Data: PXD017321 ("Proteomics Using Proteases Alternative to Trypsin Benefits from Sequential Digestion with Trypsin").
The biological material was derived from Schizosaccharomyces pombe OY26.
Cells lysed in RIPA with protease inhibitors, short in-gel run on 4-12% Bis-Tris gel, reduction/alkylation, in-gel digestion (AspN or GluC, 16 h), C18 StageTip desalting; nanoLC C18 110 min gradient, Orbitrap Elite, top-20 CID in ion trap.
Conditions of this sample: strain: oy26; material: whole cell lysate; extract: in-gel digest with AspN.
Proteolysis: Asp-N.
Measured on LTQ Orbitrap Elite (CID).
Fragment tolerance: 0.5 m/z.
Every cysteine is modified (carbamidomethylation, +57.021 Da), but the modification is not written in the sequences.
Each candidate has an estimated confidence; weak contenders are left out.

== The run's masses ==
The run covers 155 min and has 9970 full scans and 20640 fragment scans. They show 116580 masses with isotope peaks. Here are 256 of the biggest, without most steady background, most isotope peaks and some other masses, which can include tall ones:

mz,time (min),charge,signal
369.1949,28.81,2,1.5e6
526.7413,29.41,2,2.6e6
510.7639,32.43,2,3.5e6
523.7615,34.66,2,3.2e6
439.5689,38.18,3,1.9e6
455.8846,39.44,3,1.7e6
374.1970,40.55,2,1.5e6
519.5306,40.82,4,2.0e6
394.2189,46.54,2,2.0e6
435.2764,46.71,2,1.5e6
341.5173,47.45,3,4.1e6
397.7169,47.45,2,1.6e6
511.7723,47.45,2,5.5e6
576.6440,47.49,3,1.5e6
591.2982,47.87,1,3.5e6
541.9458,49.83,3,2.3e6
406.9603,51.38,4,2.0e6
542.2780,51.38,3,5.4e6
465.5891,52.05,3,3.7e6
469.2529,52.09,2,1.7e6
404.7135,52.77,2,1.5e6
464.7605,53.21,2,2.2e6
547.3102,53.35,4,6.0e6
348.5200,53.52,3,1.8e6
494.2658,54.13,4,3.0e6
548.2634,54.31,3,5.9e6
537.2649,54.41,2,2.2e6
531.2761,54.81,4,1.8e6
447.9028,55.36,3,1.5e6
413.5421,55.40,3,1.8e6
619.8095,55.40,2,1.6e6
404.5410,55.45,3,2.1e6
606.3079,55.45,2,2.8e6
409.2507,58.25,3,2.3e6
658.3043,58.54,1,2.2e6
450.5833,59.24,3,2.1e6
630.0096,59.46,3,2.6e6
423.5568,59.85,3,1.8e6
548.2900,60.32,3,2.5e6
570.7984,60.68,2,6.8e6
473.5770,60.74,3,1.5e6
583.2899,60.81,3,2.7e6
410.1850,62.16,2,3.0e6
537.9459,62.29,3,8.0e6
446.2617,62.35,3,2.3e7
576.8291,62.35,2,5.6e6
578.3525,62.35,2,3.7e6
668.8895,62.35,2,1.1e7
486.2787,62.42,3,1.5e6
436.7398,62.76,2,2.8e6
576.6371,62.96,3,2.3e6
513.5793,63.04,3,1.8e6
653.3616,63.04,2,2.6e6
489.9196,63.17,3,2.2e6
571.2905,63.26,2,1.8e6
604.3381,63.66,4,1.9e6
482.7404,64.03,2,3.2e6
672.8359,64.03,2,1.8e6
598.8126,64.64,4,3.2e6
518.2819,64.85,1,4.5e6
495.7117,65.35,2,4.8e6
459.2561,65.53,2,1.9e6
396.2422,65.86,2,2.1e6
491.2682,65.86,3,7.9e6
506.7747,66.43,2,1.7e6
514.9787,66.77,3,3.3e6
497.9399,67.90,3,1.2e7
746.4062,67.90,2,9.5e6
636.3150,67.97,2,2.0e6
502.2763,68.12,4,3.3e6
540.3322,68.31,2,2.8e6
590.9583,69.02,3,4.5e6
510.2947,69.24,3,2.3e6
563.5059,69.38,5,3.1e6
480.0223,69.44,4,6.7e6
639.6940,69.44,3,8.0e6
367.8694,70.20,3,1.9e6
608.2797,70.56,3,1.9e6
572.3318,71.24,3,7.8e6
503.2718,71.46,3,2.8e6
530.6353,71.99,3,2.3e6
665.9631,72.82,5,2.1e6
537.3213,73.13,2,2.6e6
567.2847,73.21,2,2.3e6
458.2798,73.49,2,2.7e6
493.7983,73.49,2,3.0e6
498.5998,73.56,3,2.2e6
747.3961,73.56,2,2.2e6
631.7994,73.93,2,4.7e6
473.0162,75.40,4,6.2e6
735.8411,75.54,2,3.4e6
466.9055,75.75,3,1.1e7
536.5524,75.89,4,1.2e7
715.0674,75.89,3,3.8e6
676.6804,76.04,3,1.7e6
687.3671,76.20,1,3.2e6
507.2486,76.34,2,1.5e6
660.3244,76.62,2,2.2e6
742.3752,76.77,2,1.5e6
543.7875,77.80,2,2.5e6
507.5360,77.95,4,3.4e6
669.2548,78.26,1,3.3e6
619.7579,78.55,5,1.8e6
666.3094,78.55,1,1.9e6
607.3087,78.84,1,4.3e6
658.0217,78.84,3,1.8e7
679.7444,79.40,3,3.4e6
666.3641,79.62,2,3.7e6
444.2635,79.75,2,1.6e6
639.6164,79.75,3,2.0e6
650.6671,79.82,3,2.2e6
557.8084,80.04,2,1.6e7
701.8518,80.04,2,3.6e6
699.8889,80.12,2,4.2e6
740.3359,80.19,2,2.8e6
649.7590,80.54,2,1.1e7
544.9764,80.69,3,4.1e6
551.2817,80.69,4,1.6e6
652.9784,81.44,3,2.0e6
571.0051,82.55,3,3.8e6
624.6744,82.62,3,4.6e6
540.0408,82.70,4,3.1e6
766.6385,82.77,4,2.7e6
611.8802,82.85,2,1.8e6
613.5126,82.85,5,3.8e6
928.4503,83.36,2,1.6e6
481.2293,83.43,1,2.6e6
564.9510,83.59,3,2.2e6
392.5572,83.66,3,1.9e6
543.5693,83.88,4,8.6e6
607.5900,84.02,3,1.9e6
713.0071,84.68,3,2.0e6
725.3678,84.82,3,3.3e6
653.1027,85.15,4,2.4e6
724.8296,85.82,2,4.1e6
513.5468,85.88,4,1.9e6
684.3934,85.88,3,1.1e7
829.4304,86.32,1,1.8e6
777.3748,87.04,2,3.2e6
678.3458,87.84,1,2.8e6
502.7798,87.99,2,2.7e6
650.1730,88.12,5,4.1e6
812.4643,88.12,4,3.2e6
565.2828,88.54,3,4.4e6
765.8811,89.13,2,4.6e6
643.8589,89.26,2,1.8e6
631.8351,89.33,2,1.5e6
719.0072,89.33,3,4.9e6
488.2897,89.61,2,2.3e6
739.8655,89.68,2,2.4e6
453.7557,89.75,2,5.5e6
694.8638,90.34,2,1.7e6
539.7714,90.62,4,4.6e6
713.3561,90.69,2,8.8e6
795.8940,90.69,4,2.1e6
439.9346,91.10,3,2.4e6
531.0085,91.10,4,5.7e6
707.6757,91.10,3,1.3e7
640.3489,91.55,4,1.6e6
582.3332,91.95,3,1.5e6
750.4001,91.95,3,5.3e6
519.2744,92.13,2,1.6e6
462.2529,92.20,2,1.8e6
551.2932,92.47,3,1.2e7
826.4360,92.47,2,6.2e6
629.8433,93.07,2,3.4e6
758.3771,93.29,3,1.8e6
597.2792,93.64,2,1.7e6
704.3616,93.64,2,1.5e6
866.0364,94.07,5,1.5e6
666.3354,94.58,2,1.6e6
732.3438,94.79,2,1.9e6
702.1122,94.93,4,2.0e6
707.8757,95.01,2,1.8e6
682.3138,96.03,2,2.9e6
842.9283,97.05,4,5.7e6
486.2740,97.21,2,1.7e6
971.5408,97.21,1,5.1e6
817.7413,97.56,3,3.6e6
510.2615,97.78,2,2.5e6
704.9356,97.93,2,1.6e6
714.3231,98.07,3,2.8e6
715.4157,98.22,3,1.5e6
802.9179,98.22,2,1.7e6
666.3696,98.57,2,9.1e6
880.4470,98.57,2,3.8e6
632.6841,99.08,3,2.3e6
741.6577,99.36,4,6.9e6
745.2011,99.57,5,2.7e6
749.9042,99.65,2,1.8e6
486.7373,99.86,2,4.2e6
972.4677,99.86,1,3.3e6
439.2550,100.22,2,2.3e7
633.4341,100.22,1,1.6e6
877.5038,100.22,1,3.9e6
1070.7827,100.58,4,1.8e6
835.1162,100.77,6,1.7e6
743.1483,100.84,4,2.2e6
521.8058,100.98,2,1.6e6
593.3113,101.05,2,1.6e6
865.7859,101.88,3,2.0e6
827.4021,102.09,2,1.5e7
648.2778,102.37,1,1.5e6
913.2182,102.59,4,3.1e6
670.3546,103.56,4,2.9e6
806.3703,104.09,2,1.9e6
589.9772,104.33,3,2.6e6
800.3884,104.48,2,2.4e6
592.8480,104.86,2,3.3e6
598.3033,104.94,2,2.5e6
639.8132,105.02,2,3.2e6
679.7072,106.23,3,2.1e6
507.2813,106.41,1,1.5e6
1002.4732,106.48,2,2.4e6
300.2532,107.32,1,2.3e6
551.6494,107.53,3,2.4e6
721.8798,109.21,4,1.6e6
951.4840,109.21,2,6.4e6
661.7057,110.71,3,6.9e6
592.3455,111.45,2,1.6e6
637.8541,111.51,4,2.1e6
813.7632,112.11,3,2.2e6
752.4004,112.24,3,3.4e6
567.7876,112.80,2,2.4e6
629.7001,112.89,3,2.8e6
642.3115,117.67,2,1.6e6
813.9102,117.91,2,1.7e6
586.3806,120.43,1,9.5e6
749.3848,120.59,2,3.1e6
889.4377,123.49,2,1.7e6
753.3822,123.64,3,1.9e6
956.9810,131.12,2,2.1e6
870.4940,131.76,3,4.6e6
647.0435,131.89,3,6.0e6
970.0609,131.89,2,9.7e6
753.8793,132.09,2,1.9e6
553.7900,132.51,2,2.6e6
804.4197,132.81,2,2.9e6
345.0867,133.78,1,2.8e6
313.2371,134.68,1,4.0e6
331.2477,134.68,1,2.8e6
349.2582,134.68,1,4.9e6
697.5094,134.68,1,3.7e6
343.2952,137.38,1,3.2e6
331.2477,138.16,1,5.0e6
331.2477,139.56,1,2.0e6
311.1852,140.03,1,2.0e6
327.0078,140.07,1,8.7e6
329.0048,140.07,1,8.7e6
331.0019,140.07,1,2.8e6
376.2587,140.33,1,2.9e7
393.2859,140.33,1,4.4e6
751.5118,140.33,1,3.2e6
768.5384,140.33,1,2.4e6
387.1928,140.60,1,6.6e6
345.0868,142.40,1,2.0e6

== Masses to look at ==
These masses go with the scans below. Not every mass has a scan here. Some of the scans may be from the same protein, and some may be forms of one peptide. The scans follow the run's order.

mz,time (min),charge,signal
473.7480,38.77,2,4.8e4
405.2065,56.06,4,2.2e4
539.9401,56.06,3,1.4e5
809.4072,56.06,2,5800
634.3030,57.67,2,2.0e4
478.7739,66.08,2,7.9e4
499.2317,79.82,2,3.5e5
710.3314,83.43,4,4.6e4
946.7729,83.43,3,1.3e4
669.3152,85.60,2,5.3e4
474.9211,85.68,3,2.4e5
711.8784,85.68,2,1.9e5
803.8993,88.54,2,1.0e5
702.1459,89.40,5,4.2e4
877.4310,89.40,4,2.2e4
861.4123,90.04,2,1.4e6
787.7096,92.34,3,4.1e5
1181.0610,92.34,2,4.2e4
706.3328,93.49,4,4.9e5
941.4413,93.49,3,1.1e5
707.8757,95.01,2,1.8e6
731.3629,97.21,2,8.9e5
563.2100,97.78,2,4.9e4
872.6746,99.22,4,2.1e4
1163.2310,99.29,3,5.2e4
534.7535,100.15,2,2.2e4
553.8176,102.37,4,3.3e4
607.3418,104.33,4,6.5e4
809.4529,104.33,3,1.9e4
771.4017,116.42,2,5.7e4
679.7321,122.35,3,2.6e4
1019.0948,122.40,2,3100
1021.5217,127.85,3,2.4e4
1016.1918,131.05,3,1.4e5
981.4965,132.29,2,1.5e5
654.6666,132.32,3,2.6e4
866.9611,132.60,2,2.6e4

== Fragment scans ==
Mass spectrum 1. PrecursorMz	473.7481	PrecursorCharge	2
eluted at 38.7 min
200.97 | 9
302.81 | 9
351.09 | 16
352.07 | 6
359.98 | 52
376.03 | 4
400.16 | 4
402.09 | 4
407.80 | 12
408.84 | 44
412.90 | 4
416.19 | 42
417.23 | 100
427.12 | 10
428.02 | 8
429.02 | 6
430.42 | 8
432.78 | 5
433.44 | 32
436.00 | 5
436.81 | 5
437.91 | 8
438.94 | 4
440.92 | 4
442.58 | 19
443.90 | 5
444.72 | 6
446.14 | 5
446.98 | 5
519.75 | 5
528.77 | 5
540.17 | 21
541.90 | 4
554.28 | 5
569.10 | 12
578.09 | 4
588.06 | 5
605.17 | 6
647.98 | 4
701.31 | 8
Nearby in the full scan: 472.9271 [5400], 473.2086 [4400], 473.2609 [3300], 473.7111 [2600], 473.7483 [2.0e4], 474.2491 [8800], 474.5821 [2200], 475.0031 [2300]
Best match: not identified

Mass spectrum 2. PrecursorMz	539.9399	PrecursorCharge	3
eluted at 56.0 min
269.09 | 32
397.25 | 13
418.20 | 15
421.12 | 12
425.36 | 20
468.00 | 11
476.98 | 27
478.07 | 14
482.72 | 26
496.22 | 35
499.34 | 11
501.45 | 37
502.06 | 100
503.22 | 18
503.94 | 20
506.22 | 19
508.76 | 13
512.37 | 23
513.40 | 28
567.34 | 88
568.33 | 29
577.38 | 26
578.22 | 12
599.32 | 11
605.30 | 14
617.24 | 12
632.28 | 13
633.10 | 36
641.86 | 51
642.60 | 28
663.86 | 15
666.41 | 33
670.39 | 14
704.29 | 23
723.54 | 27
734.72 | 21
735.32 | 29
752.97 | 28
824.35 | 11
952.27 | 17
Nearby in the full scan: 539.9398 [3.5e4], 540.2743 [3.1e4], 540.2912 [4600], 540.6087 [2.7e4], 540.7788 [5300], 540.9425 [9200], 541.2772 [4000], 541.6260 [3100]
Best match: DGYEKACQVAVKHL
ID confidence: 99%
Source protein: T-complex protein 1 subunit epsilon (cct5, Q9UTM4)
Interpreted peaks: y2 at 269.09, y3 at 397.25, y12+++ at 482.72, y4 at 496.22, y13+++ at 501.45, y9++ at 513.40, y5 at 567.34, y5 13C at 568.33, y10++ at 577.38, y11++ at 641.86, y6 at 666.41, y12++ at 723.54, b7 at 824.35, b8 at 952.27

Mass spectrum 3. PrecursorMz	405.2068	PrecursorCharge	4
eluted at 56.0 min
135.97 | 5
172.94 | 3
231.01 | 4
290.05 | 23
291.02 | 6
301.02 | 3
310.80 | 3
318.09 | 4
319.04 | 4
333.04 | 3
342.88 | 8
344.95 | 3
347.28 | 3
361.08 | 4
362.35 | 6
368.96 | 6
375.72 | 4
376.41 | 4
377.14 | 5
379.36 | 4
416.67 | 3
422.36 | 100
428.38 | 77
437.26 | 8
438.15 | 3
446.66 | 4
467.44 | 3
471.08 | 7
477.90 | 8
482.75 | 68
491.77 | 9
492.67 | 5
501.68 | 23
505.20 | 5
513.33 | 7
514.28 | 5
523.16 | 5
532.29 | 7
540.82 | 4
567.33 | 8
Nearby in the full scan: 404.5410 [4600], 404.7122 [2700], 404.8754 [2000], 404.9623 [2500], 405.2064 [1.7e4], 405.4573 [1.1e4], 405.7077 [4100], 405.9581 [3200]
The same neutral mass as scan 2, at another charge and at about the same time. Recurring here: that scan's y5, y9++, y12+++ and y13+++.
Best match: DGYEKACQVAVKHL
ID confidence: 90%
Source protein: T-complex protein 1 subunit epsilon (cct5, Q9UTM4)
Interpreted peaks: b2 at 172.94, y11+++ at 428.38, a4 at 437.26, y8++ at 477.90, y12+++ at 482.75, y13+++ at 501.68, y9++ at 513.33, y5 at 567.33

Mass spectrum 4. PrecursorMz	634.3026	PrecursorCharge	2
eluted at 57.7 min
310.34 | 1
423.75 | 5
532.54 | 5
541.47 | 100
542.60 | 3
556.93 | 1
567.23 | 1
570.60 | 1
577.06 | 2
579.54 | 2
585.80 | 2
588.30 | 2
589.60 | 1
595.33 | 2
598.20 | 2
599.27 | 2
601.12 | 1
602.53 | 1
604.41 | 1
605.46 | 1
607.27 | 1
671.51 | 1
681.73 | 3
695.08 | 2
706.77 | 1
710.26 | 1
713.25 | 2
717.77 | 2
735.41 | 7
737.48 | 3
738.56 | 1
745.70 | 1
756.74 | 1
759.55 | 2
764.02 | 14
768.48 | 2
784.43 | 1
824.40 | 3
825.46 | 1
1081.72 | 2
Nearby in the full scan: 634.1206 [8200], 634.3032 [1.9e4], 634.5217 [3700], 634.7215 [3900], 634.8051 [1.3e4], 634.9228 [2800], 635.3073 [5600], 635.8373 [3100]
Best match: DAPCSGTGVIYK
ID confidence: 99%
Source protein: 25S rRNA (cytosine-C(5))-methyltransferase nop2 (nop2, O94268)
Interpreted peaks: y10-H2O++ at 532.54, y10++ at 541.47, y11++ at 577.06, y7 at 737.48, y7 13C at 738.56, y8 at 824.40, y8 13C at 825.46, y10 at 1081.72

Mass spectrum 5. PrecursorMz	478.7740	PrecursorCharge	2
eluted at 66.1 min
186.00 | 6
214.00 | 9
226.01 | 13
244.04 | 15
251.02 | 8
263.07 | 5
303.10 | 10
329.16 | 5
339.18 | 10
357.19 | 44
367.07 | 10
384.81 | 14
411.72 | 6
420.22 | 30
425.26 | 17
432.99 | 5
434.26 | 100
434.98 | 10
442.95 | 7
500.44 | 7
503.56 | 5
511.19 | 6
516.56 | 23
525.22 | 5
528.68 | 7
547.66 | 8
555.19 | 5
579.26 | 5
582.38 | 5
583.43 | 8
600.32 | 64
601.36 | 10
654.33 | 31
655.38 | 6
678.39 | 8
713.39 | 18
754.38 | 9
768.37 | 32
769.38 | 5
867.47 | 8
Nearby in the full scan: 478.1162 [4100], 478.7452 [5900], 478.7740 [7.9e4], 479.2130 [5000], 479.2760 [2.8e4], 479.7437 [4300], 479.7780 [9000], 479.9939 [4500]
Best match: DKIPTVNVA
ID confidence: 99%
Source protein: 25S rRNA (cytosine-C(5))-methyltransferase nop2 (nop2, O94268)
Interpreted peaks: b2-H2O at 226.01, b2 at 244.04, y3 at 303.10, a3 at 329.16, b3-H2O at 339.18, b3 at 357.19, b7++ at 384.81, b8++ at 434.26, b5 at 555.19, y6-H2O at 582.38, y6 at 600.32, y6 13C at 601.36, b6 at 654.33, b6 13C at 655.38, y7 at 713.39, b7 at 768.37, b7 13C at 769.38, b8 at 867.47

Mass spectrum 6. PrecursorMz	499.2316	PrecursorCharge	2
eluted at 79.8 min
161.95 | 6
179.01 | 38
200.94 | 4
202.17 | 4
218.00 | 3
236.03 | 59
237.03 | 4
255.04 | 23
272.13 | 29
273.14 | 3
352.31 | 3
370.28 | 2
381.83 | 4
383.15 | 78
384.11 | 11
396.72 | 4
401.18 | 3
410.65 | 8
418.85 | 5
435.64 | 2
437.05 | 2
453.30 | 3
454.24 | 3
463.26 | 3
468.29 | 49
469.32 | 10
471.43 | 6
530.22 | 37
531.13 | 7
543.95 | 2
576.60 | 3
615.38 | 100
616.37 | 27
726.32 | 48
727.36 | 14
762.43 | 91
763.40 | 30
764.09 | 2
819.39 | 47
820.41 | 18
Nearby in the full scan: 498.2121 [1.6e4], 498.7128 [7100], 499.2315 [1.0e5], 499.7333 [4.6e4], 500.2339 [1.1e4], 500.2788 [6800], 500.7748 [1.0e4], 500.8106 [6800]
Best match: DRPVFFGC
ID confidence: 99%
Source protein: Lysophospholipase 1 (plb1, P78854)
Interpreted peaks: y1 at 179.01, y2-H2O at 218.00, y2 at 236.03, b2-NH3 at 255.04, b2 at 272.13, y3 at 383.15, y3 13C at 384.11, b4 at 468.29, b4 13C at 469.32, y4 at 530.22, y4 13C at 531.13, b5 at 615.38, b5 13C at 616.37, y6 at 726.32, y6 13C at 727.36, b6 at 762.43, b6 13C at 763.40, b7 at 819.39, b7 13C at 820.41

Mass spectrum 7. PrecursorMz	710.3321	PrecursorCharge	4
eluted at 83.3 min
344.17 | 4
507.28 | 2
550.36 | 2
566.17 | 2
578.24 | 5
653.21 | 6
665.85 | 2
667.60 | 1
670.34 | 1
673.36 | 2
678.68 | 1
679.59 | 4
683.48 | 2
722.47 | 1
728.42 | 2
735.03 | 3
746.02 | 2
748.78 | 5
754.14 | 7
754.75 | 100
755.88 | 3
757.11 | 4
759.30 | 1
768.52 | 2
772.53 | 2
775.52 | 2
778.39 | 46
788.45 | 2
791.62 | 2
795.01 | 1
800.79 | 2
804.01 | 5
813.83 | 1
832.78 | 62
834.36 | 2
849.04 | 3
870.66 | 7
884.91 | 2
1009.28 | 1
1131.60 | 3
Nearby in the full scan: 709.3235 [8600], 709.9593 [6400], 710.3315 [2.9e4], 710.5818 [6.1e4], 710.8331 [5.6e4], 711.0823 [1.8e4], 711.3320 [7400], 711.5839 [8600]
Best match: DDIYAPFTNEEESSKFKEM[Oxidation]LTKAE
ID confidence: 90%
Source protein: Heat shock protein homolog pss1 (pss1, O59838)
Interpreted peaks: b3 at 344.17, b4 at 507.28, a5 at 550.36, b5 at 578.24, y19+++ at 754.75, y20+++ at 778.39, y21+++ at 832.78

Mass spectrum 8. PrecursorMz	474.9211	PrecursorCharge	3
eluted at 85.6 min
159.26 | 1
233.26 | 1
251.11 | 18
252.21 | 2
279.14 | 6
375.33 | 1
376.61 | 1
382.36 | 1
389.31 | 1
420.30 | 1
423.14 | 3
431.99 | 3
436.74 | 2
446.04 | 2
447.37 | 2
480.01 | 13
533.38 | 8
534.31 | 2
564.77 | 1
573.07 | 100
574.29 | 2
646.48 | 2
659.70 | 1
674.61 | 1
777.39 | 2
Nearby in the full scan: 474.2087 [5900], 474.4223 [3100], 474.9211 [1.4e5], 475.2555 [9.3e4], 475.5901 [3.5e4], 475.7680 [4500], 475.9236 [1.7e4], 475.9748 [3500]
Best match: DYWGRVISRTLG
ID confidence: 99%
Source protein: Lysophospholipase 1 (plb1, P78854)
Interpreted peaks: a2 at 251.11, b2 at 279.14, b7++ at 446.04, y9++ at 480.01, y5 at 533.38, y5 13C at 534.31, y10++ at 573.07, b6 at 777.39

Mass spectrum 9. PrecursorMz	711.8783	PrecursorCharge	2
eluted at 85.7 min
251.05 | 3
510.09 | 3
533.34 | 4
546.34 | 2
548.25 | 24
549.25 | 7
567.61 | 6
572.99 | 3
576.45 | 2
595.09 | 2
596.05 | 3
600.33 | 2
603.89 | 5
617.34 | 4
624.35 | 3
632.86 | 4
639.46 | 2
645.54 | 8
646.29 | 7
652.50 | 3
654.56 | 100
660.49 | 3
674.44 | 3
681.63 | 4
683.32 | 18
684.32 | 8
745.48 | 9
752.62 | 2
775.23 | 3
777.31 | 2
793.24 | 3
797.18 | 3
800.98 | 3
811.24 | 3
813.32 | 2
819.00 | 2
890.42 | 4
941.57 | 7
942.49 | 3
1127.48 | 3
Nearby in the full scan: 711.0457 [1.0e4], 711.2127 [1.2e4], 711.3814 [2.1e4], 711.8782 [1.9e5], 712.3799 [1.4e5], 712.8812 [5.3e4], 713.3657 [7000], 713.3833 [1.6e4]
The same neutral mass as scan 8, at another charge and at about the same time. Recurring here: that scan's b6, y5 and y10++.
Best match: DYWGRVISRTLG
ID confidence: 99%
Source protein: Lysophospholipase 1 (plb1, P78854)
Interpreted peaks: a2 at 251.05, y5 at 533.34, y10++ at 572.99, y11++ at 654.56, y7 at 745.48, b6 at 777.31, b7 at 890.42, y9-NH3 at 941.57, y9-NH3 13C at 942.49

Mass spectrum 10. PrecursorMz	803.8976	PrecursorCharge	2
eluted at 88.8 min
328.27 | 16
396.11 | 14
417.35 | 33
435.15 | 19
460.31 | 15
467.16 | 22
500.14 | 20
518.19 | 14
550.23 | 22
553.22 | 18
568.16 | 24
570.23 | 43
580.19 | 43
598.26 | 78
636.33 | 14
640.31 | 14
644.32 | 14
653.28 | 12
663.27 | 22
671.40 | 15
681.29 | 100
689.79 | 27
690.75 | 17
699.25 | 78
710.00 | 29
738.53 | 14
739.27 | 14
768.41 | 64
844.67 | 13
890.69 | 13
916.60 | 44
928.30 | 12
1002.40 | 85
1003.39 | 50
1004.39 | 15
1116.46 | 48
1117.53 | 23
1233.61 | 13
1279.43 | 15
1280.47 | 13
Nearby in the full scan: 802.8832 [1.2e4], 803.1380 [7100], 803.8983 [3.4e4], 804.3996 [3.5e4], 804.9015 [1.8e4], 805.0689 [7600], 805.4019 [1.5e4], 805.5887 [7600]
Best match: DIVYNPTCRLGEGI
ID confidence: 99%
Source protein: Lysophospholipase 1 (plb1, P78854)
Interpreted peaks: b3 at 328.27, y11++ at 640.31, y6 at 644.32, y12++ at 689.79, b12++ at 710.00, b13++ at 738.53, y9 at 1002.40, y9 13C at 1003.39, y10 at 1116.46, y10 13C at 1117.53, y11 at 1279.43, y11 13C at 1280.47

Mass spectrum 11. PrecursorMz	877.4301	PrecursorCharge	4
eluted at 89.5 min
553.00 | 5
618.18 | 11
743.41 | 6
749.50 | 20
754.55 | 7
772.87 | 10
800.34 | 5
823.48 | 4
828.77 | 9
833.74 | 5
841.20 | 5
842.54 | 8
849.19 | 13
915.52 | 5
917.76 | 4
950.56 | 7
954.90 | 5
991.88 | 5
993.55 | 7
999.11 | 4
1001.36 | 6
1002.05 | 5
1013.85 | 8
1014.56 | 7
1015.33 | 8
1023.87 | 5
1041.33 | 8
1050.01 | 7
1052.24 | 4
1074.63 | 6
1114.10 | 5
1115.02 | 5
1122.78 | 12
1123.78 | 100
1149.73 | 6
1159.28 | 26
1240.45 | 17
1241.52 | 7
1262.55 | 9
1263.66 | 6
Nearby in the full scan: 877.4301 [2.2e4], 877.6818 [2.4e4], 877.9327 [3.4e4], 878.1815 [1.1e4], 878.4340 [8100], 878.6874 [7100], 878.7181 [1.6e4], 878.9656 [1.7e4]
Best match: DTRAKLDDIYAPFTNEEESSKFKEMLTKAE
ID confidence: 90%
Source protein: Heat shock protein homolog pss1 (pss1, O59838)
Interpreted peaks: y19+++ at 749.50, y20+++ at 772.87, b7 at 800.34, y14++ at 828.77, b8 at 915.52, y16++ at 950.56, y18++ at 1074.63, y19++ at 1122.78, y21++ at 1240.45, b11 at 1262.55, b11 13C at 1263.66

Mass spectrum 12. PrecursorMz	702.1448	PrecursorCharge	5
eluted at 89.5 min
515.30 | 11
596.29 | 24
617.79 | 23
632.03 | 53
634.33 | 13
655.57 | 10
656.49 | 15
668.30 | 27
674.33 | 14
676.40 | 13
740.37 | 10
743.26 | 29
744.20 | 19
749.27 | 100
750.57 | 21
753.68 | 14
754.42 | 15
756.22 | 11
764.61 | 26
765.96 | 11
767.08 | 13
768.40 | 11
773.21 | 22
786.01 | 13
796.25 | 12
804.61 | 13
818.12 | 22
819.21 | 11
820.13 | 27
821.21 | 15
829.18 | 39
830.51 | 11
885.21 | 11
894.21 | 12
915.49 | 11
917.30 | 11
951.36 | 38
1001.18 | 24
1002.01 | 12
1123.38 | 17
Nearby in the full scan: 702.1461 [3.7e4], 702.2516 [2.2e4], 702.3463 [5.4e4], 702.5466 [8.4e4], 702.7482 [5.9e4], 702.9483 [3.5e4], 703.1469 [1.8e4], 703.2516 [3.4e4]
The same neutral mass as scan 11, at another charge and at about the same time. Shared peaks include that scan's b8, y14++ and y19+++.
Best match: DTRAKLDDIYAPFTNEEESSKFKEMLTKAE
ID confidence: 90%
Source protein: Heat shock protein homolog pss1 (pss1, O59838)
Interpreted peaks: b10++ or y15+++ at 596.29, b11++ at 632.03, y11++ at 656.49, y6-H2O at 674.33, y19+++ at 749.27, y13++ at 764.61, b14++ or b21+++ at 804.61, y14++ at 829.18, b8 at 915.49, y17++ at 1001.18, y19++ at 1123.38

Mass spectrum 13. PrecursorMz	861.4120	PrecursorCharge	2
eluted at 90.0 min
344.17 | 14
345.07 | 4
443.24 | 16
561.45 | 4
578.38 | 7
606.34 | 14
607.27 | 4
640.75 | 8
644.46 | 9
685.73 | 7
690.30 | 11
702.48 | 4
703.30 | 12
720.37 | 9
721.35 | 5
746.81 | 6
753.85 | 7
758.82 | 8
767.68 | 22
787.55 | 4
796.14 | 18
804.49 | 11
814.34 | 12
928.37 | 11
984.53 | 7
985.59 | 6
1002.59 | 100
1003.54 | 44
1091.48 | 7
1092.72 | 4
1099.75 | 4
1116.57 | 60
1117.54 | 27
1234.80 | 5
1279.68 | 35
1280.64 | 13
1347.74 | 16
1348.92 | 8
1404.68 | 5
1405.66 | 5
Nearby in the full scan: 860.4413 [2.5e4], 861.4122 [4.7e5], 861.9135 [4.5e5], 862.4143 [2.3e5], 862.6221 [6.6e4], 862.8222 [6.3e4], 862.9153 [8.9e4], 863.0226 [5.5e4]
Relative to scan 10, this peptide measures about 115.03 Da heavier. The peaks in common include scan 10's y6, y9, y10, y11 and y11++. Shifted by that mass, divided by the ion's charge: that scan's b3 to 443.24 (b4 here), b12++ to 767.68 (b13++ here), b13++ to 796.14 (b14++ here).
Best match: DDIVYNPTCRLGEGI
ID confidence: 99%
Source protein: Lysophospholipase 1 (plb1, P78854)
Interpreted peaks: b3 at 344.17, b4 at 443.24, a5 at 578.38, b5 at 606.34, b5 13C at 607.27, y11++ at 640.75, y6 at 644.46, y12++ at 690.30, b6-H2O at 702.48, b6-NH3 at 703.30, b6 at 720.37, b6 13C at 721.35, b13++ at 767.68, b14++ at 796.14, y7 at 804.49, y9-H2O at 984.53, y9 at 1002.59, y9 13C at 1003.54, y10 at 1116.57, y10 13C at 1117.54, b10 at 1234.80, y11 at 1279.68, y11 13C at 1280.64, b11 at 1347.74, b11 13C at 1348.92, b12 at 1404.68, b12 13C at 1405.66

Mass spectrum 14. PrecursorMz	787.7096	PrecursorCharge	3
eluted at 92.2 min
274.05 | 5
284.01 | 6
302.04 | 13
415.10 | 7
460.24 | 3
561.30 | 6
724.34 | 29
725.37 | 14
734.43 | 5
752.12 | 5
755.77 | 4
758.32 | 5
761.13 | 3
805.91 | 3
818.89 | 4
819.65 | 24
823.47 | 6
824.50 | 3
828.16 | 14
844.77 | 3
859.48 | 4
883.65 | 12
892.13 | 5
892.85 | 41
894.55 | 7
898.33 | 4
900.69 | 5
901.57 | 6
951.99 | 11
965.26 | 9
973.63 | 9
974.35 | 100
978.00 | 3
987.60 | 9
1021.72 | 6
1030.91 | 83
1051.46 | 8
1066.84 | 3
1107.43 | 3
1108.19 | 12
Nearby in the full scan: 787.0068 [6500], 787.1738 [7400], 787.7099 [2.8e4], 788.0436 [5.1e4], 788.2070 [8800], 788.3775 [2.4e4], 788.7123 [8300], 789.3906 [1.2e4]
Best match: DWLYEEGEDTTKAVYTAKLE
ID confidence: 99%
Source protein: Heat shock protein homolog pss1 (pss1, O59838)
Interpreted peaks: a2 at 274.05, b2-H2O at 284.01, b2 at 302.04, b3 at 415.10, y4 at 460.24, y5 at 561.30, y6 at 724.34, y6 13C at 725.37, b12++ at 734.43, b14++ or y15-NH3++ at 819.65, y7 at 823.47, y7 13C at 824.50, y15++ at 828.16, y16-H2O++ at 883.65, y16++ at 892.85, y8 at 894.55, y17-H2O++ or y17-NH3++ at 965.26, y17++ at 974.35, b17-H2O++ at 978.00, y18++ at 1030.91, b18++ at 1051.46, b19++ at 1107.43

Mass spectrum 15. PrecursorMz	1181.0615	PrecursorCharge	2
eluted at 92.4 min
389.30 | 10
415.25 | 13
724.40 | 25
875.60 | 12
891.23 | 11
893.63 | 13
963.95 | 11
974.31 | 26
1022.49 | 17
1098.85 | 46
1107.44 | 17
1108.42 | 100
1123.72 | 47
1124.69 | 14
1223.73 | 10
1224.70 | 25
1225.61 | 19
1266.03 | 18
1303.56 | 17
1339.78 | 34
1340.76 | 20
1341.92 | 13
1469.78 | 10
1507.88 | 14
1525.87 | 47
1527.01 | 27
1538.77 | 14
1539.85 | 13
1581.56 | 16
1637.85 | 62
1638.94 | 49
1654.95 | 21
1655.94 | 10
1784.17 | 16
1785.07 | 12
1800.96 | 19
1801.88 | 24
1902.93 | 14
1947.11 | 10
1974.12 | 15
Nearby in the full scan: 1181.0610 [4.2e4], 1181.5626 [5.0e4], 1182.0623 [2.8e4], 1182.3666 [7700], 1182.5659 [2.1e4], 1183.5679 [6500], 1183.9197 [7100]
The same neutral mass as scan 14, at another charge and at about the same time. Recurring here: scan 14's b3, y6 and y17++.
Best match: DWLYEEGEDTTKAVYTAKLE
ID confidence: 99%
Source protein: Heat shock protein homolog pss1 (pss1, O59838)
Interpreted peaks: y3 at 389.30, b3 at 415.25, y6 at 724.40, b7-H2O at 875.60, b7 at 893.63, y17++ at 974.31, b8 at 1022.49, b19-H2O++ at 1098.85, y10 at 1123.72, y10 13C at 1124.69, y11 at 1224.70, y11 13C at 1225.61, y12 at 1339.78, y12 13C at 1340.76, y14-H2O at 1507.88, y14 at 1525.87, y14 13C at 1527.01, b13 at 1538.77, b13 13C at 1539.85, b14 at 1637.85, b14 13C at 1638.94, y15 at 1654.95, y15 13C at 1655.94, y16 at 1784.17, y16 13C at 1785.07, b15 at 1800.96, b15 13C at 1801.88, y17 at 1947.11

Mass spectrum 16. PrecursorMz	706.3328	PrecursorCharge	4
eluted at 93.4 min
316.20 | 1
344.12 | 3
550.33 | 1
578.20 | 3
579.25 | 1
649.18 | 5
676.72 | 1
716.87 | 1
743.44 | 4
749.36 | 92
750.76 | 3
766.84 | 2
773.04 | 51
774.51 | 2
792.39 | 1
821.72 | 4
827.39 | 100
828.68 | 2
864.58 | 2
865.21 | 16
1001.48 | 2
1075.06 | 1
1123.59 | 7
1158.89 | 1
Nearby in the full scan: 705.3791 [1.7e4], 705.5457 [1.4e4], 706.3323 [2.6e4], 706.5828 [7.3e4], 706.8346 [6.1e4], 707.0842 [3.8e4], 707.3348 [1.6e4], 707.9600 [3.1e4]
Compared with scan 7, the neutral mass is about 16.00 Da lighter. The peaks in common include that scan's b3 and b5. Moved by the same mass, divided by the ion's charge: that scan's y19+++ to 749.36, y20+++ to 773.04, y21+++ to 827.39.
Best match: DDIYAPFTNEEESSKFKEMLTKAE
ID confidence: 90%
Source protein: Heat shock protein homolog pss1 (pss1, O59838)
Interpreted peaks: b3 at 344.12, b5 at 578.20, b5 13C at 579.25, y19+++ at 749.36, y20+++ at 773.04, y21+++ at 827.39, y22+++ at 865.21

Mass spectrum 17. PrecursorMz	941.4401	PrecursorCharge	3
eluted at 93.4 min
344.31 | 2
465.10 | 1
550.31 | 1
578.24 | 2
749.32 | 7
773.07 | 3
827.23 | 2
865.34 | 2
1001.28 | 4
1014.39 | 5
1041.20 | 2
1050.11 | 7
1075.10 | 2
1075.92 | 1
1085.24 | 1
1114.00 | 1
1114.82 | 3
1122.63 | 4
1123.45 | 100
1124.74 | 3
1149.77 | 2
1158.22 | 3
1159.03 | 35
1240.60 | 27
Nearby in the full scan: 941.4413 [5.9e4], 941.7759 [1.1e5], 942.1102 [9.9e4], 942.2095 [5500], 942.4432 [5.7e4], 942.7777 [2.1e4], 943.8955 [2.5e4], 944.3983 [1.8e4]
Same neutral mass as scan 16, at another charge and at about the same time. The peaks in common include scan 16's b3, b5, y20+++ and y21+++.
Best match: DDIYAPFTNEEESSKFKEMLTKAE
ID confidence: 60%
Source protein: Heat shock protein homolog pss1 (pss1, O59838), if the peptide is right
Interpreted peaks: b3 at 344.31, b5 at 578.24, y20+++ at 773.07, y21+++ at 827.23, b19-H2O++ at 1122.63, y19++ at 1123.45, y20++ at 1159.03

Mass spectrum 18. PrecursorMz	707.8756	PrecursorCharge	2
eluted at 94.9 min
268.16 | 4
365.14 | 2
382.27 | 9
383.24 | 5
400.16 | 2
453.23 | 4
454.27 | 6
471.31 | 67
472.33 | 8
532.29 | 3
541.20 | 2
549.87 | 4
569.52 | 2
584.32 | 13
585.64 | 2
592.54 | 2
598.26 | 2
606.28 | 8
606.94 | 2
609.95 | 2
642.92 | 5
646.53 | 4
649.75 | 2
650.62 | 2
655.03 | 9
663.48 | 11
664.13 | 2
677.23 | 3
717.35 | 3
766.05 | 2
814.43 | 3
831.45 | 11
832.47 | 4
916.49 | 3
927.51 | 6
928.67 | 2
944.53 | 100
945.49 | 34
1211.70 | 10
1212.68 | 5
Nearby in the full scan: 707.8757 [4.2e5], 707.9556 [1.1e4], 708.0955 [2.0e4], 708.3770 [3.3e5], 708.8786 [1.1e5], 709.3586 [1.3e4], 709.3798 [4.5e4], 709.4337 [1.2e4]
Best match: DFLRNANLPGLNA
ID confidence: 99%
Source protein: Lysophospholipase 1 (plb1, P78854)
Interpreted peaks: y5-H2O at 453.23, y5-NH3 at 454.27, y5 at 471.31, y5 13C at 472.33, b4 at 532.29, b10++ at 549.87, y6 at 584.32, b5 at 646.53, y12++ at 650.62, b12++ at 663.48, b6 at 717.35, b7-NH3 at 814.43, b7 at 831.45, b7 13C at 832.47, a8 at 916.49, b8-NH3 at 927.51, b8-NH3 13C at 928.67, b8 at 944.53, b8 13C at 945.49, b11 at 1211.70, b11 13C at 1212.68

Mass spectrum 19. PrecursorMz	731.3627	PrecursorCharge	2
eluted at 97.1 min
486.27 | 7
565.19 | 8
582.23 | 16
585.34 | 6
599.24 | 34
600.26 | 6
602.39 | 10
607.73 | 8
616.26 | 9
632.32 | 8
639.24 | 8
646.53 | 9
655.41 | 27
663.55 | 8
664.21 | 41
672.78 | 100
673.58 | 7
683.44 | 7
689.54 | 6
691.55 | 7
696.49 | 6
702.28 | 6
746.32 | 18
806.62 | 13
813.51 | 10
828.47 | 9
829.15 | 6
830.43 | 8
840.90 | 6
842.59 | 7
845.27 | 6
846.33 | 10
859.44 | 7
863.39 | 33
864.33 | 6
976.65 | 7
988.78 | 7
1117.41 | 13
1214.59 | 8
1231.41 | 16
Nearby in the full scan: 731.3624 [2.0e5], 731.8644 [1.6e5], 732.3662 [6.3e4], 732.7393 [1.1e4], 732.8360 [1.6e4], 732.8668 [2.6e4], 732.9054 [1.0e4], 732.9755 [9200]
Best match: DAANNLGSSSSLNLV
ID confidence: 90%
Source protein: Lysophospholipase 1 (plb1, P78854)
Interpreted peaks: b5 at 486.27, b6-NH3 at 582.23, b6 at 599.24, b6 13C at 600.26, y6 at 632.32, b7-NH3 at 639.24, y7-NH3 at 702.28, y8 at 806.62, b9 at 830.43, y9-H2O at 845.27, y9-NH3 at 846.33, y9 at 863.39, y9 13C at 864.33, y10 at 976.65, b12 at 1117.41, b13-NH3 at 1214.59, b13 at 1231.41

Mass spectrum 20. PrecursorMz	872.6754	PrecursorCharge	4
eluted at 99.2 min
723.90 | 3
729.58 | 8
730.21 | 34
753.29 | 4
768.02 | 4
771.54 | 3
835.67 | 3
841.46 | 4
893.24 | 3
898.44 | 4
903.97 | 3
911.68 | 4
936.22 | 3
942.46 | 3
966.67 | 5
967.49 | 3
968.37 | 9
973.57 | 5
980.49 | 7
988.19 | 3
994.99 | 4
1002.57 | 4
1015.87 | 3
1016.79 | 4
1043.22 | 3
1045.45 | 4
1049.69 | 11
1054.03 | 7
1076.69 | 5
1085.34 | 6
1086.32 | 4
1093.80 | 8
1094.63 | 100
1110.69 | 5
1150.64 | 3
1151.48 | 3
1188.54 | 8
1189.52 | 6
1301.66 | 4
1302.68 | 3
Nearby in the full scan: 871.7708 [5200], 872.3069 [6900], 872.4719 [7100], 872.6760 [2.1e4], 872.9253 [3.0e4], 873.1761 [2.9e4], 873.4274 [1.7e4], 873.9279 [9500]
Best match: DNIVESLSSNEIPSAESEYLSTRSTITNTAMK
ID confidence: 60%
Source protein: Lysophospholipase 1 (plb1, P78854), if the peptide is right
Interpreted peaks: b7 at 771.54, b8-NH3 at 841.46, y20++ at 1093.80, y21++ at 1150.64, b11 at 1188.54, b11 13C at 1189.52, b12 at 1301.66, b12 13C at 1302.68

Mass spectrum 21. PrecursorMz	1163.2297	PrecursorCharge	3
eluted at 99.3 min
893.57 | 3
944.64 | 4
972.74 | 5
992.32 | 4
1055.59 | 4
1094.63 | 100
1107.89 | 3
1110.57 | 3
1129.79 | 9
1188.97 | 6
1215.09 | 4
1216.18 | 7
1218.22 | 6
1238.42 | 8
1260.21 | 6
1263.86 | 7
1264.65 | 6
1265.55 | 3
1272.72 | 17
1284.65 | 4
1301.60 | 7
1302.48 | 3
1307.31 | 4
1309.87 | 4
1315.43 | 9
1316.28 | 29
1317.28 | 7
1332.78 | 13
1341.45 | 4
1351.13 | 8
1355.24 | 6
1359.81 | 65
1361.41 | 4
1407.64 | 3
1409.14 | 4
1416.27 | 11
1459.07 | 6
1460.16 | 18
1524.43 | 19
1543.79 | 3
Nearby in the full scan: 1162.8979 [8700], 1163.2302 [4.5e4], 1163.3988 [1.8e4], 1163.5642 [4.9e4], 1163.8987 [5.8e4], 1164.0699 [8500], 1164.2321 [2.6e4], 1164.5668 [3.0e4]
Best match: DNIVESLSSNEIPSAESEYLSTRSTITNTAMK
ID confidence: 60%
Source protein: Lysophospholipase 1 (plb1, P78854), if the peptide is right
Interpreted peaks: y22++ at 1215.09, b12-NH3 at 1284.65, b12 at 1301.60, b12 13C at 1302.48, y24++ at 1315.43

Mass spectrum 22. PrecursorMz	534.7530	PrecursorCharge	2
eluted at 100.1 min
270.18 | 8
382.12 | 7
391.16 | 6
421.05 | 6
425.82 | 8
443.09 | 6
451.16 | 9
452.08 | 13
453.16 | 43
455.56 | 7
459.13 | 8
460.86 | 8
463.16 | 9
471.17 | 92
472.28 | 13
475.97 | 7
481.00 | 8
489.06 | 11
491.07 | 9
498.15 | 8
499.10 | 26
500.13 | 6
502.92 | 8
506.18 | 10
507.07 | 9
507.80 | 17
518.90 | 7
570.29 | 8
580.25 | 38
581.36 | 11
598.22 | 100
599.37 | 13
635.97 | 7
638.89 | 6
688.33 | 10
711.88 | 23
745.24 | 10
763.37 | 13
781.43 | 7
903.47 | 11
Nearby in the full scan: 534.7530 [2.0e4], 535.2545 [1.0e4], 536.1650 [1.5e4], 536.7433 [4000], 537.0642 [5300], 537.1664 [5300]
Best match: EASPNVFGTF
ID confidence: 99%
Source protein: Lysophospholipase 1 (plb1, P78854)
Interpreted peaks: b3-H2O at 270.18, y4-H2O at 453.16, y4 at 471.17, y4 13C at 472.28, b5 at 499.10, b5 13C at 500.13, b6-H2O at 580.25, b6-H2O 13C at 581.36, b6 at 598.22, b6 13C at 599.37, b7 at 745.24, y7-H2O at 763.37, y7 at 781.43, b9 at 903.47

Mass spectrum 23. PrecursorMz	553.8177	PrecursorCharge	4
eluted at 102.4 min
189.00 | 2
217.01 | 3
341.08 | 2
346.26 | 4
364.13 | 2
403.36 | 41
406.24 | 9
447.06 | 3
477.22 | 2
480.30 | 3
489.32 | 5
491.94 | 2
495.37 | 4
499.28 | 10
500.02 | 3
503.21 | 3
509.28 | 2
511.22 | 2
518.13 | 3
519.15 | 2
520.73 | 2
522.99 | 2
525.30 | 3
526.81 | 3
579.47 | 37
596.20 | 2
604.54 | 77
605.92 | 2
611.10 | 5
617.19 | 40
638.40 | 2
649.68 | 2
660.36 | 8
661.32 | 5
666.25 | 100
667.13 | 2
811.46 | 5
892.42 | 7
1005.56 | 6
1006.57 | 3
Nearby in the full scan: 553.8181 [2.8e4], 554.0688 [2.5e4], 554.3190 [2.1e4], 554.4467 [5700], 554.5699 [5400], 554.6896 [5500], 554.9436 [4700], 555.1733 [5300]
Best match: DTFLTGEKIPLWPLLQKGR
ID confidence: 90%
Source protein: Lysophospholipase 1 (plb1, P78854)
Interpreted peaks: a2 at 189.00, b2 at 217.01, b3 at 364.13, y10+++ at 403.36, y7++ at 406.24, b4 at 477.22, y8++ at 499.28, b9++ at 503.21, y13+++ at 526.81, y15+++ at 579.47, y10++ at 604.54, y16+++ or b6-H2O at 617.19, y17+++ at 666.25, y7 at 811.46, b8 at 892.42, b9 at 1005.56, b9 13C at 1006.57

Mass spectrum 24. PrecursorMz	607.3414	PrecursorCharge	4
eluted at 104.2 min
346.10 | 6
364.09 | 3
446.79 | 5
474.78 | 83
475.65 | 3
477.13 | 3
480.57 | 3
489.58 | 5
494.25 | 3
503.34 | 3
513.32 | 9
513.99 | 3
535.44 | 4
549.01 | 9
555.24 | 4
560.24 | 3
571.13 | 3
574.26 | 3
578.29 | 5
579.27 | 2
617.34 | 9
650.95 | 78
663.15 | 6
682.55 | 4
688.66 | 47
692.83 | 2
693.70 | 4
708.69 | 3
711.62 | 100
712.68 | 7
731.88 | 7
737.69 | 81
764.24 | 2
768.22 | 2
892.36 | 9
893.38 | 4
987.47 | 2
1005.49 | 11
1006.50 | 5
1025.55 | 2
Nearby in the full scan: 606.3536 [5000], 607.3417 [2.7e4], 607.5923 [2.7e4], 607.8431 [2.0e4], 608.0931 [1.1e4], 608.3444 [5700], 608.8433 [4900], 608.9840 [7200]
Relative to scan 23, this peptide measures about 214.09 Da heavier. Recurring here: scan 23's b3, b4, b8, b9 and b9++. Shifted by that mass, divided by the ion's charge: scan 23's y7 to 1025.55 (y9 here), y7++ to 513.32 (y9++ here), y10++ to 711.62 (y12++ here), y10+++ to 474.78 (y12+++ here), y15+++ to 650.95 (y17+++ here).
Best match: DTFLTGEKIPLWPLLQKGRDV
ID confidence: 99%
Source protein: Lysophospholipase 1 (plb1, P78854)
Interpreted peaks: b3-H2O at 346.10, b3 at 364.09, b8++ at 446.79, y12+++ at 474.78, b4 at 477.13, b9++ at 503.34, y9++ at 513.32, y14-H2O+++ at 549.01, b5-H2O at 560.24, y5 at 574.26, b5 at 578.29, b5 13C at 579.27, b6-H2O or y16+++ at 617.34, y17+++ at 650.95, y11++ at 663.15, y18+++ at 688.66, y12++ at 711.62, y19+++ at 737.69, b7 at 764.24, y13++ at 768.22, b8 at 892.36, b8 13C at 893.38, b9-H2O at 987.47, b9 at 1005.49, b9 13C at 1006.50, y9 at 1025.55

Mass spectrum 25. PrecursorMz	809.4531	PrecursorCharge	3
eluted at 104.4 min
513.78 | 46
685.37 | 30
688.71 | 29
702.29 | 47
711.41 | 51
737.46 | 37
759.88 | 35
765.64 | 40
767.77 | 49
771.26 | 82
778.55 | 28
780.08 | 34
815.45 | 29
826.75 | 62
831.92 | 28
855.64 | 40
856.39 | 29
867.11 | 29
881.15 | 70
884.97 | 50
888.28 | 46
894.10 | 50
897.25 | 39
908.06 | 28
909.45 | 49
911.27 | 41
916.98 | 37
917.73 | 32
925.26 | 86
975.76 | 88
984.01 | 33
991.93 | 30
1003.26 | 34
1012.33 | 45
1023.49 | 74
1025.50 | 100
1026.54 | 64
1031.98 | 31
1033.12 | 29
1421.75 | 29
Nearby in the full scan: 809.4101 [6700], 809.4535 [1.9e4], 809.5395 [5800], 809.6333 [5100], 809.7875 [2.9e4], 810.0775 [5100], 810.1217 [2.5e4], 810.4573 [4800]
Same neutral mass as scan 24, in a different charge state and at about the same time. Shared peaks include scan 24's y9, y12++, y13++ and y18+++.
Best match: DTFLTGEKIPLWPLLQKGRDV
ID confidence: 90%
Source protein: Lysophospholipase 1 (plb1, P78854)
Interpreted peaks: y18+++ at 688.71, y6 at 702.29, y12++ at 711.41, y13++ at 767.77, y20+++ at 771.26, y7 at 815.45, y14++ at 831.92, y16++ at 925.26, y17++ at 975.76, y9 at 1025.50, y9 13C at 1026.54, y18++ at 1031.98, y12 at 1421.75

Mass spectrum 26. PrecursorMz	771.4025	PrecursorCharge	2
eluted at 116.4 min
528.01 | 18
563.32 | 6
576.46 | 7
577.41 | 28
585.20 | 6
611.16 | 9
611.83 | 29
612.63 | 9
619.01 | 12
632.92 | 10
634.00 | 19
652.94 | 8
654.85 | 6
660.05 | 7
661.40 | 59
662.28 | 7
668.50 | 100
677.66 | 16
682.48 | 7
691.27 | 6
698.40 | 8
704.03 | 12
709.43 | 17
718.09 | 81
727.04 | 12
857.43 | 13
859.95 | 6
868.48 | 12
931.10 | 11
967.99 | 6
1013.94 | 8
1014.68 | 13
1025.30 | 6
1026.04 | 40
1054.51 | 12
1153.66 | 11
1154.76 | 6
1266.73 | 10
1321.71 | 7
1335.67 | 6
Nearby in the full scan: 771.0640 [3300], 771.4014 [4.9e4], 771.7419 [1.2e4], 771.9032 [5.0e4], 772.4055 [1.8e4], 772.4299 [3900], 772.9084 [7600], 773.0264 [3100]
Best match: DHFANIAVDAVLSVA
ID confidence: 99%
Source protein: T-complex protein 1 subunit epsilon (cct5, Q9UTM4)
Interpreted peaks: b10++ at 528.01, b11++ at 577.41, b5 at 585.20, b12++ at 634.00, b13-H2O++ at 668.50, b13++ at 677.66, b6 at 698.40, b14-H2O++ at 718.09, b14++ at 727.04, b8 at 868.48, b10 at 1054.51, b11 at 1153.66, b11 13C at 1154.76, b12 at 1266.73, b13-H2O at 1335.67

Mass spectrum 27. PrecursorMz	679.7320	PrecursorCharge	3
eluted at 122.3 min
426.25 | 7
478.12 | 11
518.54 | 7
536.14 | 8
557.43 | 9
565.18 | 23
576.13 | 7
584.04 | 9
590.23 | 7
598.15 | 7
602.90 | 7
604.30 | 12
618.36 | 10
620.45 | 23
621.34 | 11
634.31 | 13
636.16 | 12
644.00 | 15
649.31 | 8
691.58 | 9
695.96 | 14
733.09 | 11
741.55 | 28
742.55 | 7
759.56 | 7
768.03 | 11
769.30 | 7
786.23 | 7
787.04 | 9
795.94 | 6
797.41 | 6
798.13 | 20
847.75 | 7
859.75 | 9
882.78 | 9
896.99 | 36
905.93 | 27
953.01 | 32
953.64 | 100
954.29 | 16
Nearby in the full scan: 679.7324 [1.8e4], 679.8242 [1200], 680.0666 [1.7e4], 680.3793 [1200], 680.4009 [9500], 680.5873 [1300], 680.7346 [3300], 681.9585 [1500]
Best match: DLSQIQLRIQEIVRVLN
ID confidence: 99%
Source protein: 25S rRNA (cytosine-C(5))-methyltransferase nop2 (nop2, O94268)
Interpreted peaks: b8++ at 478.12, y10++ at 620.45, y13++ at 797.41, b7 at 798.13, b15++ at 896.99, b16++ at 953.01, b8 at 954.29

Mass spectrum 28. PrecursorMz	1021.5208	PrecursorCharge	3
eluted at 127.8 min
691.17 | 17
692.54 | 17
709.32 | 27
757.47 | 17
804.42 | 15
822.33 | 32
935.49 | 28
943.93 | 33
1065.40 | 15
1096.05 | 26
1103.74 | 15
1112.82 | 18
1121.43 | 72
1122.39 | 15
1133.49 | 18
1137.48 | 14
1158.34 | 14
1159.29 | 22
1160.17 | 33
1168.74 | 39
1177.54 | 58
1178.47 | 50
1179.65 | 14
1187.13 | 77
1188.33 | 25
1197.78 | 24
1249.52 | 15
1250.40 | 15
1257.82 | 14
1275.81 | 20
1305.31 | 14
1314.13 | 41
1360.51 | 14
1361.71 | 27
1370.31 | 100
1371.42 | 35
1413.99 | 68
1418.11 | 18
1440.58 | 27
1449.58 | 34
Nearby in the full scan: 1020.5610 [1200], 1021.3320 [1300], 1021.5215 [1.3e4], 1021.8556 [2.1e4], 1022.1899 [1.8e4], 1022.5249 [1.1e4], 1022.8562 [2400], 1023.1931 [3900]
Best match: DTLSGSEGPSIGIALSGGGLRAMILGSGALSAM[Oxidation]
ID confidence: 90%
Source protein: Lysophospholipase 1 (plb1, P78854)
Interpreted peaks: y8 at 709.32, y9-H2O at 804.42, y9 at 822.33, y10 at 935.49, b24++ at 1121.43, y12 at 1137.48, b25-H2O++ at 1168.74, b25++ at 1177.54, y26++ at 1187.13, b27++ at 1249.52, b29++ at 1314.13, b30++ at 1370.31, b31++ at 1413.99, b32++ at 1449.58

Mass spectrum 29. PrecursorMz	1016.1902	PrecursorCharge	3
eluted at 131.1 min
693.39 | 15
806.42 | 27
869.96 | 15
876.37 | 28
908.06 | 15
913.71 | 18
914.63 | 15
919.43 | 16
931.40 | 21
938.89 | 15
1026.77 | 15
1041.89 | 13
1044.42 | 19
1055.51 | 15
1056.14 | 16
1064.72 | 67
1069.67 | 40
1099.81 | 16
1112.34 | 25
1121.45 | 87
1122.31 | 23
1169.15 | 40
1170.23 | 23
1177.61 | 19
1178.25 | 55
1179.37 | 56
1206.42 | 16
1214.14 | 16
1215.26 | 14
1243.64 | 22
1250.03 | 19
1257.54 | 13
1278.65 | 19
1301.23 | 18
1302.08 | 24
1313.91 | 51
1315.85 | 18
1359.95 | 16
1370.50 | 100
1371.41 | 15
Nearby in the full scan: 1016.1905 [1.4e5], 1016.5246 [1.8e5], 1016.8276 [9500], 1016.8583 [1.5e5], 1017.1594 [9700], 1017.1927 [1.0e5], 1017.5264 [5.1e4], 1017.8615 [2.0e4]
Relative to scan 28, the neutral mass is about 15.99 Da lighter. The peaks in common include scan 28's b25++, b29++ and b30++. Moved by the same mass, divided by the ion's charge: that scan's y8 to 693.39, y9 to 806.42, y10 to 919.43, y12 to 1121.45, y26++ to 1179.37.
Best match: DTLSGSEGPSIGIALSGGGLRAMILGSGALSAM
ID confidence: 90%
Source protein: Lysophospholipase 1 (plb1, P78854)
Interpreted peaks: y8 at 693.39, y9 at 806.42, y10 at 919.43, b10 at 931.40, b11 at 1044.42, b23-H2O++ at 1055.51, b23++ at 1064.72, y12 at 1121.45, y12 13C at 1122.31, b25++ at 1177.61, y26++ at 1179.37, b26++ at 1206.42, y27++ at 1243.64, b27++ at 1250.03, b29++ at 1313.91, y29++ at 1315.85, b30++ at 1370.50

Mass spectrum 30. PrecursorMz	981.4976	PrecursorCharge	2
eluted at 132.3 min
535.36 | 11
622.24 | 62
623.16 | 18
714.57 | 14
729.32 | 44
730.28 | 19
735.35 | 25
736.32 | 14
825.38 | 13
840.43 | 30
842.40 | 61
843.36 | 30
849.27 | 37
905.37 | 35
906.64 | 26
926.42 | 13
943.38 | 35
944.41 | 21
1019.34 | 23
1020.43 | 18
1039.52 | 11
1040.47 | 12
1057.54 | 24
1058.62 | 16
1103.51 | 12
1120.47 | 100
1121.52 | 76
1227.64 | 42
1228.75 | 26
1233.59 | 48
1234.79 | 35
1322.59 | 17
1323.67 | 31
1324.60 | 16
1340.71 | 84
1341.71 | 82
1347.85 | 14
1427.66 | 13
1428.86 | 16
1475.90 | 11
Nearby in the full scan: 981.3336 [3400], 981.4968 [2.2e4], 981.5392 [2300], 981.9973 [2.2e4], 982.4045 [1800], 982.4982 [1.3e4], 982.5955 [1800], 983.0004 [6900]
Best match: DMIQQLLTNGLISSTVDN
ID confidence: 90%
Source protein: Lysophospholipase 1 (plb1, P78854)
Interpreted peaks: y5 at 535.36, y6 at 622.24, y6 13C at 623.16, b6 at 729.32, b6 13C at 730.28, y7 at 735.35, y7 13C at 736.32, b7-NH3 at 825.38, b7 at 842.40, b7 13C at 843.36, y9 at 905.37, b8-NH3 at 926.42, b8 at 943.38, b8 13C at 944.41, y10 at 1019.34, y10 13C at 1020.43, b9-H2O at 1039.52, b9-NH3 at 1040.47, b9 at 1057.54, b9 13C at 1058.62, y11-NH3 at 1103.51, y11 at 1120.47, y11 13C at 1121.52, b11 at 1227.64, b11 13C at 1228.75, y12 at 1233.59, y12 13C at 1234.79, b12-H2O at 1322.59, b12-NH3 at 1323.67, b12-NH3 13C at 1324.60, b12 at 1340.71, b12 13C at 1341.71, b13 at 1427.66

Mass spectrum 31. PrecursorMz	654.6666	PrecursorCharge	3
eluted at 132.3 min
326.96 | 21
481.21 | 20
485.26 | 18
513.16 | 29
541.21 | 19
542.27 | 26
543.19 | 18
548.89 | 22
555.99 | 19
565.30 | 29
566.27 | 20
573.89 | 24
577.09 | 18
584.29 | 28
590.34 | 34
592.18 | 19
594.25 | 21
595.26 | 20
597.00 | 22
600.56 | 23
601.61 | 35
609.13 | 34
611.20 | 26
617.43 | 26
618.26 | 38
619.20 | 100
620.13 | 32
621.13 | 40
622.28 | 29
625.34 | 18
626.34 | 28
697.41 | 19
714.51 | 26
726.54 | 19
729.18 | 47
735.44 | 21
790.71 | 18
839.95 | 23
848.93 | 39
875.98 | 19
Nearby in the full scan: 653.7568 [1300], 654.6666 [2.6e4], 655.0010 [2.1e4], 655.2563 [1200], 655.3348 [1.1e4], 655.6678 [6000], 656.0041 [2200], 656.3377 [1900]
Best match: DMIQQLLTNGLISSTVDN
ID confidence: 60%
Source protein: Lysophospholipase 1 (plb1, P78854), if the peptide is right
Interpreted peaks: b10-H2O++ at 548.89, b13++ at 714.51, b6 at 729.18, y7 at 735.44, b16-H2O++ at 848.93

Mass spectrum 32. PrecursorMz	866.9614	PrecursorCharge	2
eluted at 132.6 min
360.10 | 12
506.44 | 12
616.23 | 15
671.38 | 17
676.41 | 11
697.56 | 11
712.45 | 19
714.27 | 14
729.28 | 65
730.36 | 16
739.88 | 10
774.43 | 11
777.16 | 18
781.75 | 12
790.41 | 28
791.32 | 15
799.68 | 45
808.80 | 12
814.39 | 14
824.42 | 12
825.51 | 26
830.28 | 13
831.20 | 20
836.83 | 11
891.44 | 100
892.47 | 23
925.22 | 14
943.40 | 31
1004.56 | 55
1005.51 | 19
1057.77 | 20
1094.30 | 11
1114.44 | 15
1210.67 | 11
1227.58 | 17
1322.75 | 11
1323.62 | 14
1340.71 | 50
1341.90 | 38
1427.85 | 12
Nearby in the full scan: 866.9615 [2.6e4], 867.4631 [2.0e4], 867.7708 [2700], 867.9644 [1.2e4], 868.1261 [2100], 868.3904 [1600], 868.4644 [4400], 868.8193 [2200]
Relative to scan 30, the neutral mass is about 229.07 Da lighter. The peaks in common include scan 30's b6, b8, b11, b12 and b13. Moved by the same mass: scan 30's y7 to 506.44 (y5 here), y9 to 676.41 (y7 here), y10 to 790.41 (y8 here), y11 to 891.44 (y9 here), y12 to 1004.56 (y10 here).
Best match: DMIQQLLTNGLISSTV
ID confidence: 99%
Source protein: Lysophospholipase 1 (plb1, P78854)
Interpreted peaks: b3 at 360.10, y5 at 506.44, b5 at 616.23, y7 at 676.41, b6 at 729.28, b6 13C at 730.36, y8 at 790.41, y8 13C at 791.32, a7 at 814.39, b7-H2O at 824.42, b7-NH3 at 825.51, y9 at 891.44, y9 13C at 892.47, b8 at 943.40, y10 at 1004.56, y10 13C at 1005.51, b10 at 1114.44, b11-NH3 at 1210.67, b11 at 1227.58, b12-H2O at 1322.75, b12-NH3 at 1323.62, b12 at 1340.71, b12 13C at 1341.90, b13 at 1427.85

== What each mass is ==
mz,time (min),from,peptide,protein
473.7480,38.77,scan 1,unassigned,-
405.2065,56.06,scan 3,DGYEKACQVAVKHL,cct5
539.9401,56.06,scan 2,DGYEKACQVAVKHL,cct5
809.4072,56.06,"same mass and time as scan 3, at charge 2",DGYEKACQVAVKHL,cct5
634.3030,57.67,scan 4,DAPCSGTGVIYK,nop2
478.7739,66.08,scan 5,DKIPTVNVA,nop2
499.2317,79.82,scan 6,DRPVFFGC,plb1
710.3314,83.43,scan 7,DDIYAPFTNEEESSKFKEM[Oxidation]LTKAE,pss1
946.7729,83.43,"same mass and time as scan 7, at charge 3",DDIYAPFTNEEESSKFKEM[Oxidation]LTKAE,pss1
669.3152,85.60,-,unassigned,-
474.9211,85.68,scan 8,DYWGRVISRTLG,plb1
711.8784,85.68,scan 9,DYWGRVISRTLG,plb1
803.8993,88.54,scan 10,DIVYNPTCRLGEGI,plb1
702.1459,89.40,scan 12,DTRAKLDDIYAPFTNEEESSKFKEMLTKAE,pss1
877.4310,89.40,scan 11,DTRAKLDDIYAPFTNEEESSKFKEMLTKAE,pss1
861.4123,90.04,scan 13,DDIVYNPTCRLGEGI,plb1
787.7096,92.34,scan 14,DWLYEEGEDTTKAVYTAKLE,pss1
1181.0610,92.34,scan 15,DWLYEEGEDTTKAVYTAKLE,pss1
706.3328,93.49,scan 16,DDIYAPFTNEEESSKFKEMLTKAE,pss1
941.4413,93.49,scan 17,DDIYAPFTNEEESSKFKEMLTKAE (uncertain),"pss1, if the peptide is right"
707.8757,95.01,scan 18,DFLRNANLPGLNA,plb1
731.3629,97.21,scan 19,DAANNLGSSSSLNLV,plb1
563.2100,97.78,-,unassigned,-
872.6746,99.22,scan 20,DNIVESLSSNEIPSAESEYLSTRSTITNTAMK (uncertain),"plb1, if the peptide is right"
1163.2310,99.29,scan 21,DNIVESLSSNEIPSAESEYLSTRSTITNTAMK (uncertain),"plb1, if the peptide is right"
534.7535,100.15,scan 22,EASPNVFGTF,plb1
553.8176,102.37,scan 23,DTFLTGEKIPLWPLLQKGR,plb1
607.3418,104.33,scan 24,DTFLTGEKIPLWPLLQKGRDV,plb1
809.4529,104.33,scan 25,DTFLTGEKIPLWPLLQKGRDV,plb1
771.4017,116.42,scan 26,DHFANIAVDAVLSVA,cct5
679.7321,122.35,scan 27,DLSQIQLRIQEIVRVLN,nop2
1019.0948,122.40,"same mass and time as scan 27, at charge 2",DLSQIQLRIQEIVRVLN,nop2
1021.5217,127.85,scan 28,DTLSGSEGPSIGIALSGGGLRAMILGSGALSAM[Oxidation],plb1
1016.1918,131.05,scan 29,DTLSGSEGPSIGIALSGGGLRAMILGSGALSAM,plb1
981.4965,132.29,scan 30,DMIQQLLTNGLISSTVDN,plb1
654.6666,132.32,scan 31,DMIQQLLTNGLISSTVDN (uncertain),"plb1, if the peptide is right"
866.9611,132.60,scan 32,DMIQQLLTNGLISSTV,plb1

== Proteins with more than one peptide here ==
- Scans 2, 3 and 26: 2 peptides of T-complex protein 1 subunit epsilon (cct5, Q9UTM4). These scans cover residues 137-150 and 185-199 of its 546 residues.
- Scans 4, 5 and 27: 3 peptides of 25S rRNA (cytosine-C(5))-methyltransferase nop2 (nop2, O94268). These scans cover residues 190-206, 416-427 and 546-554 of its 608 residues.
- Scans 6, 8, 9, 10, 13, 18, 19, 22, 23, 24, 25, 28, 29, 30 and 32: 12 peptides of Lysophospholipase 1 (plb1, P78854). These scans cover residues 91-136, 225-236, 286-295, 389-424, 483-490, 534-551 and 599-613 of its 613 residues. Scans 20, 21 and 31 may belong here too.
- Scans 7, 11, 12, 14, 15 and 16: 3 peptides of Heat shock protein homolog pss1 (pss1, O59838). These scans cover residues 589-638 of its 720 residues. Scan 17 may belong here too.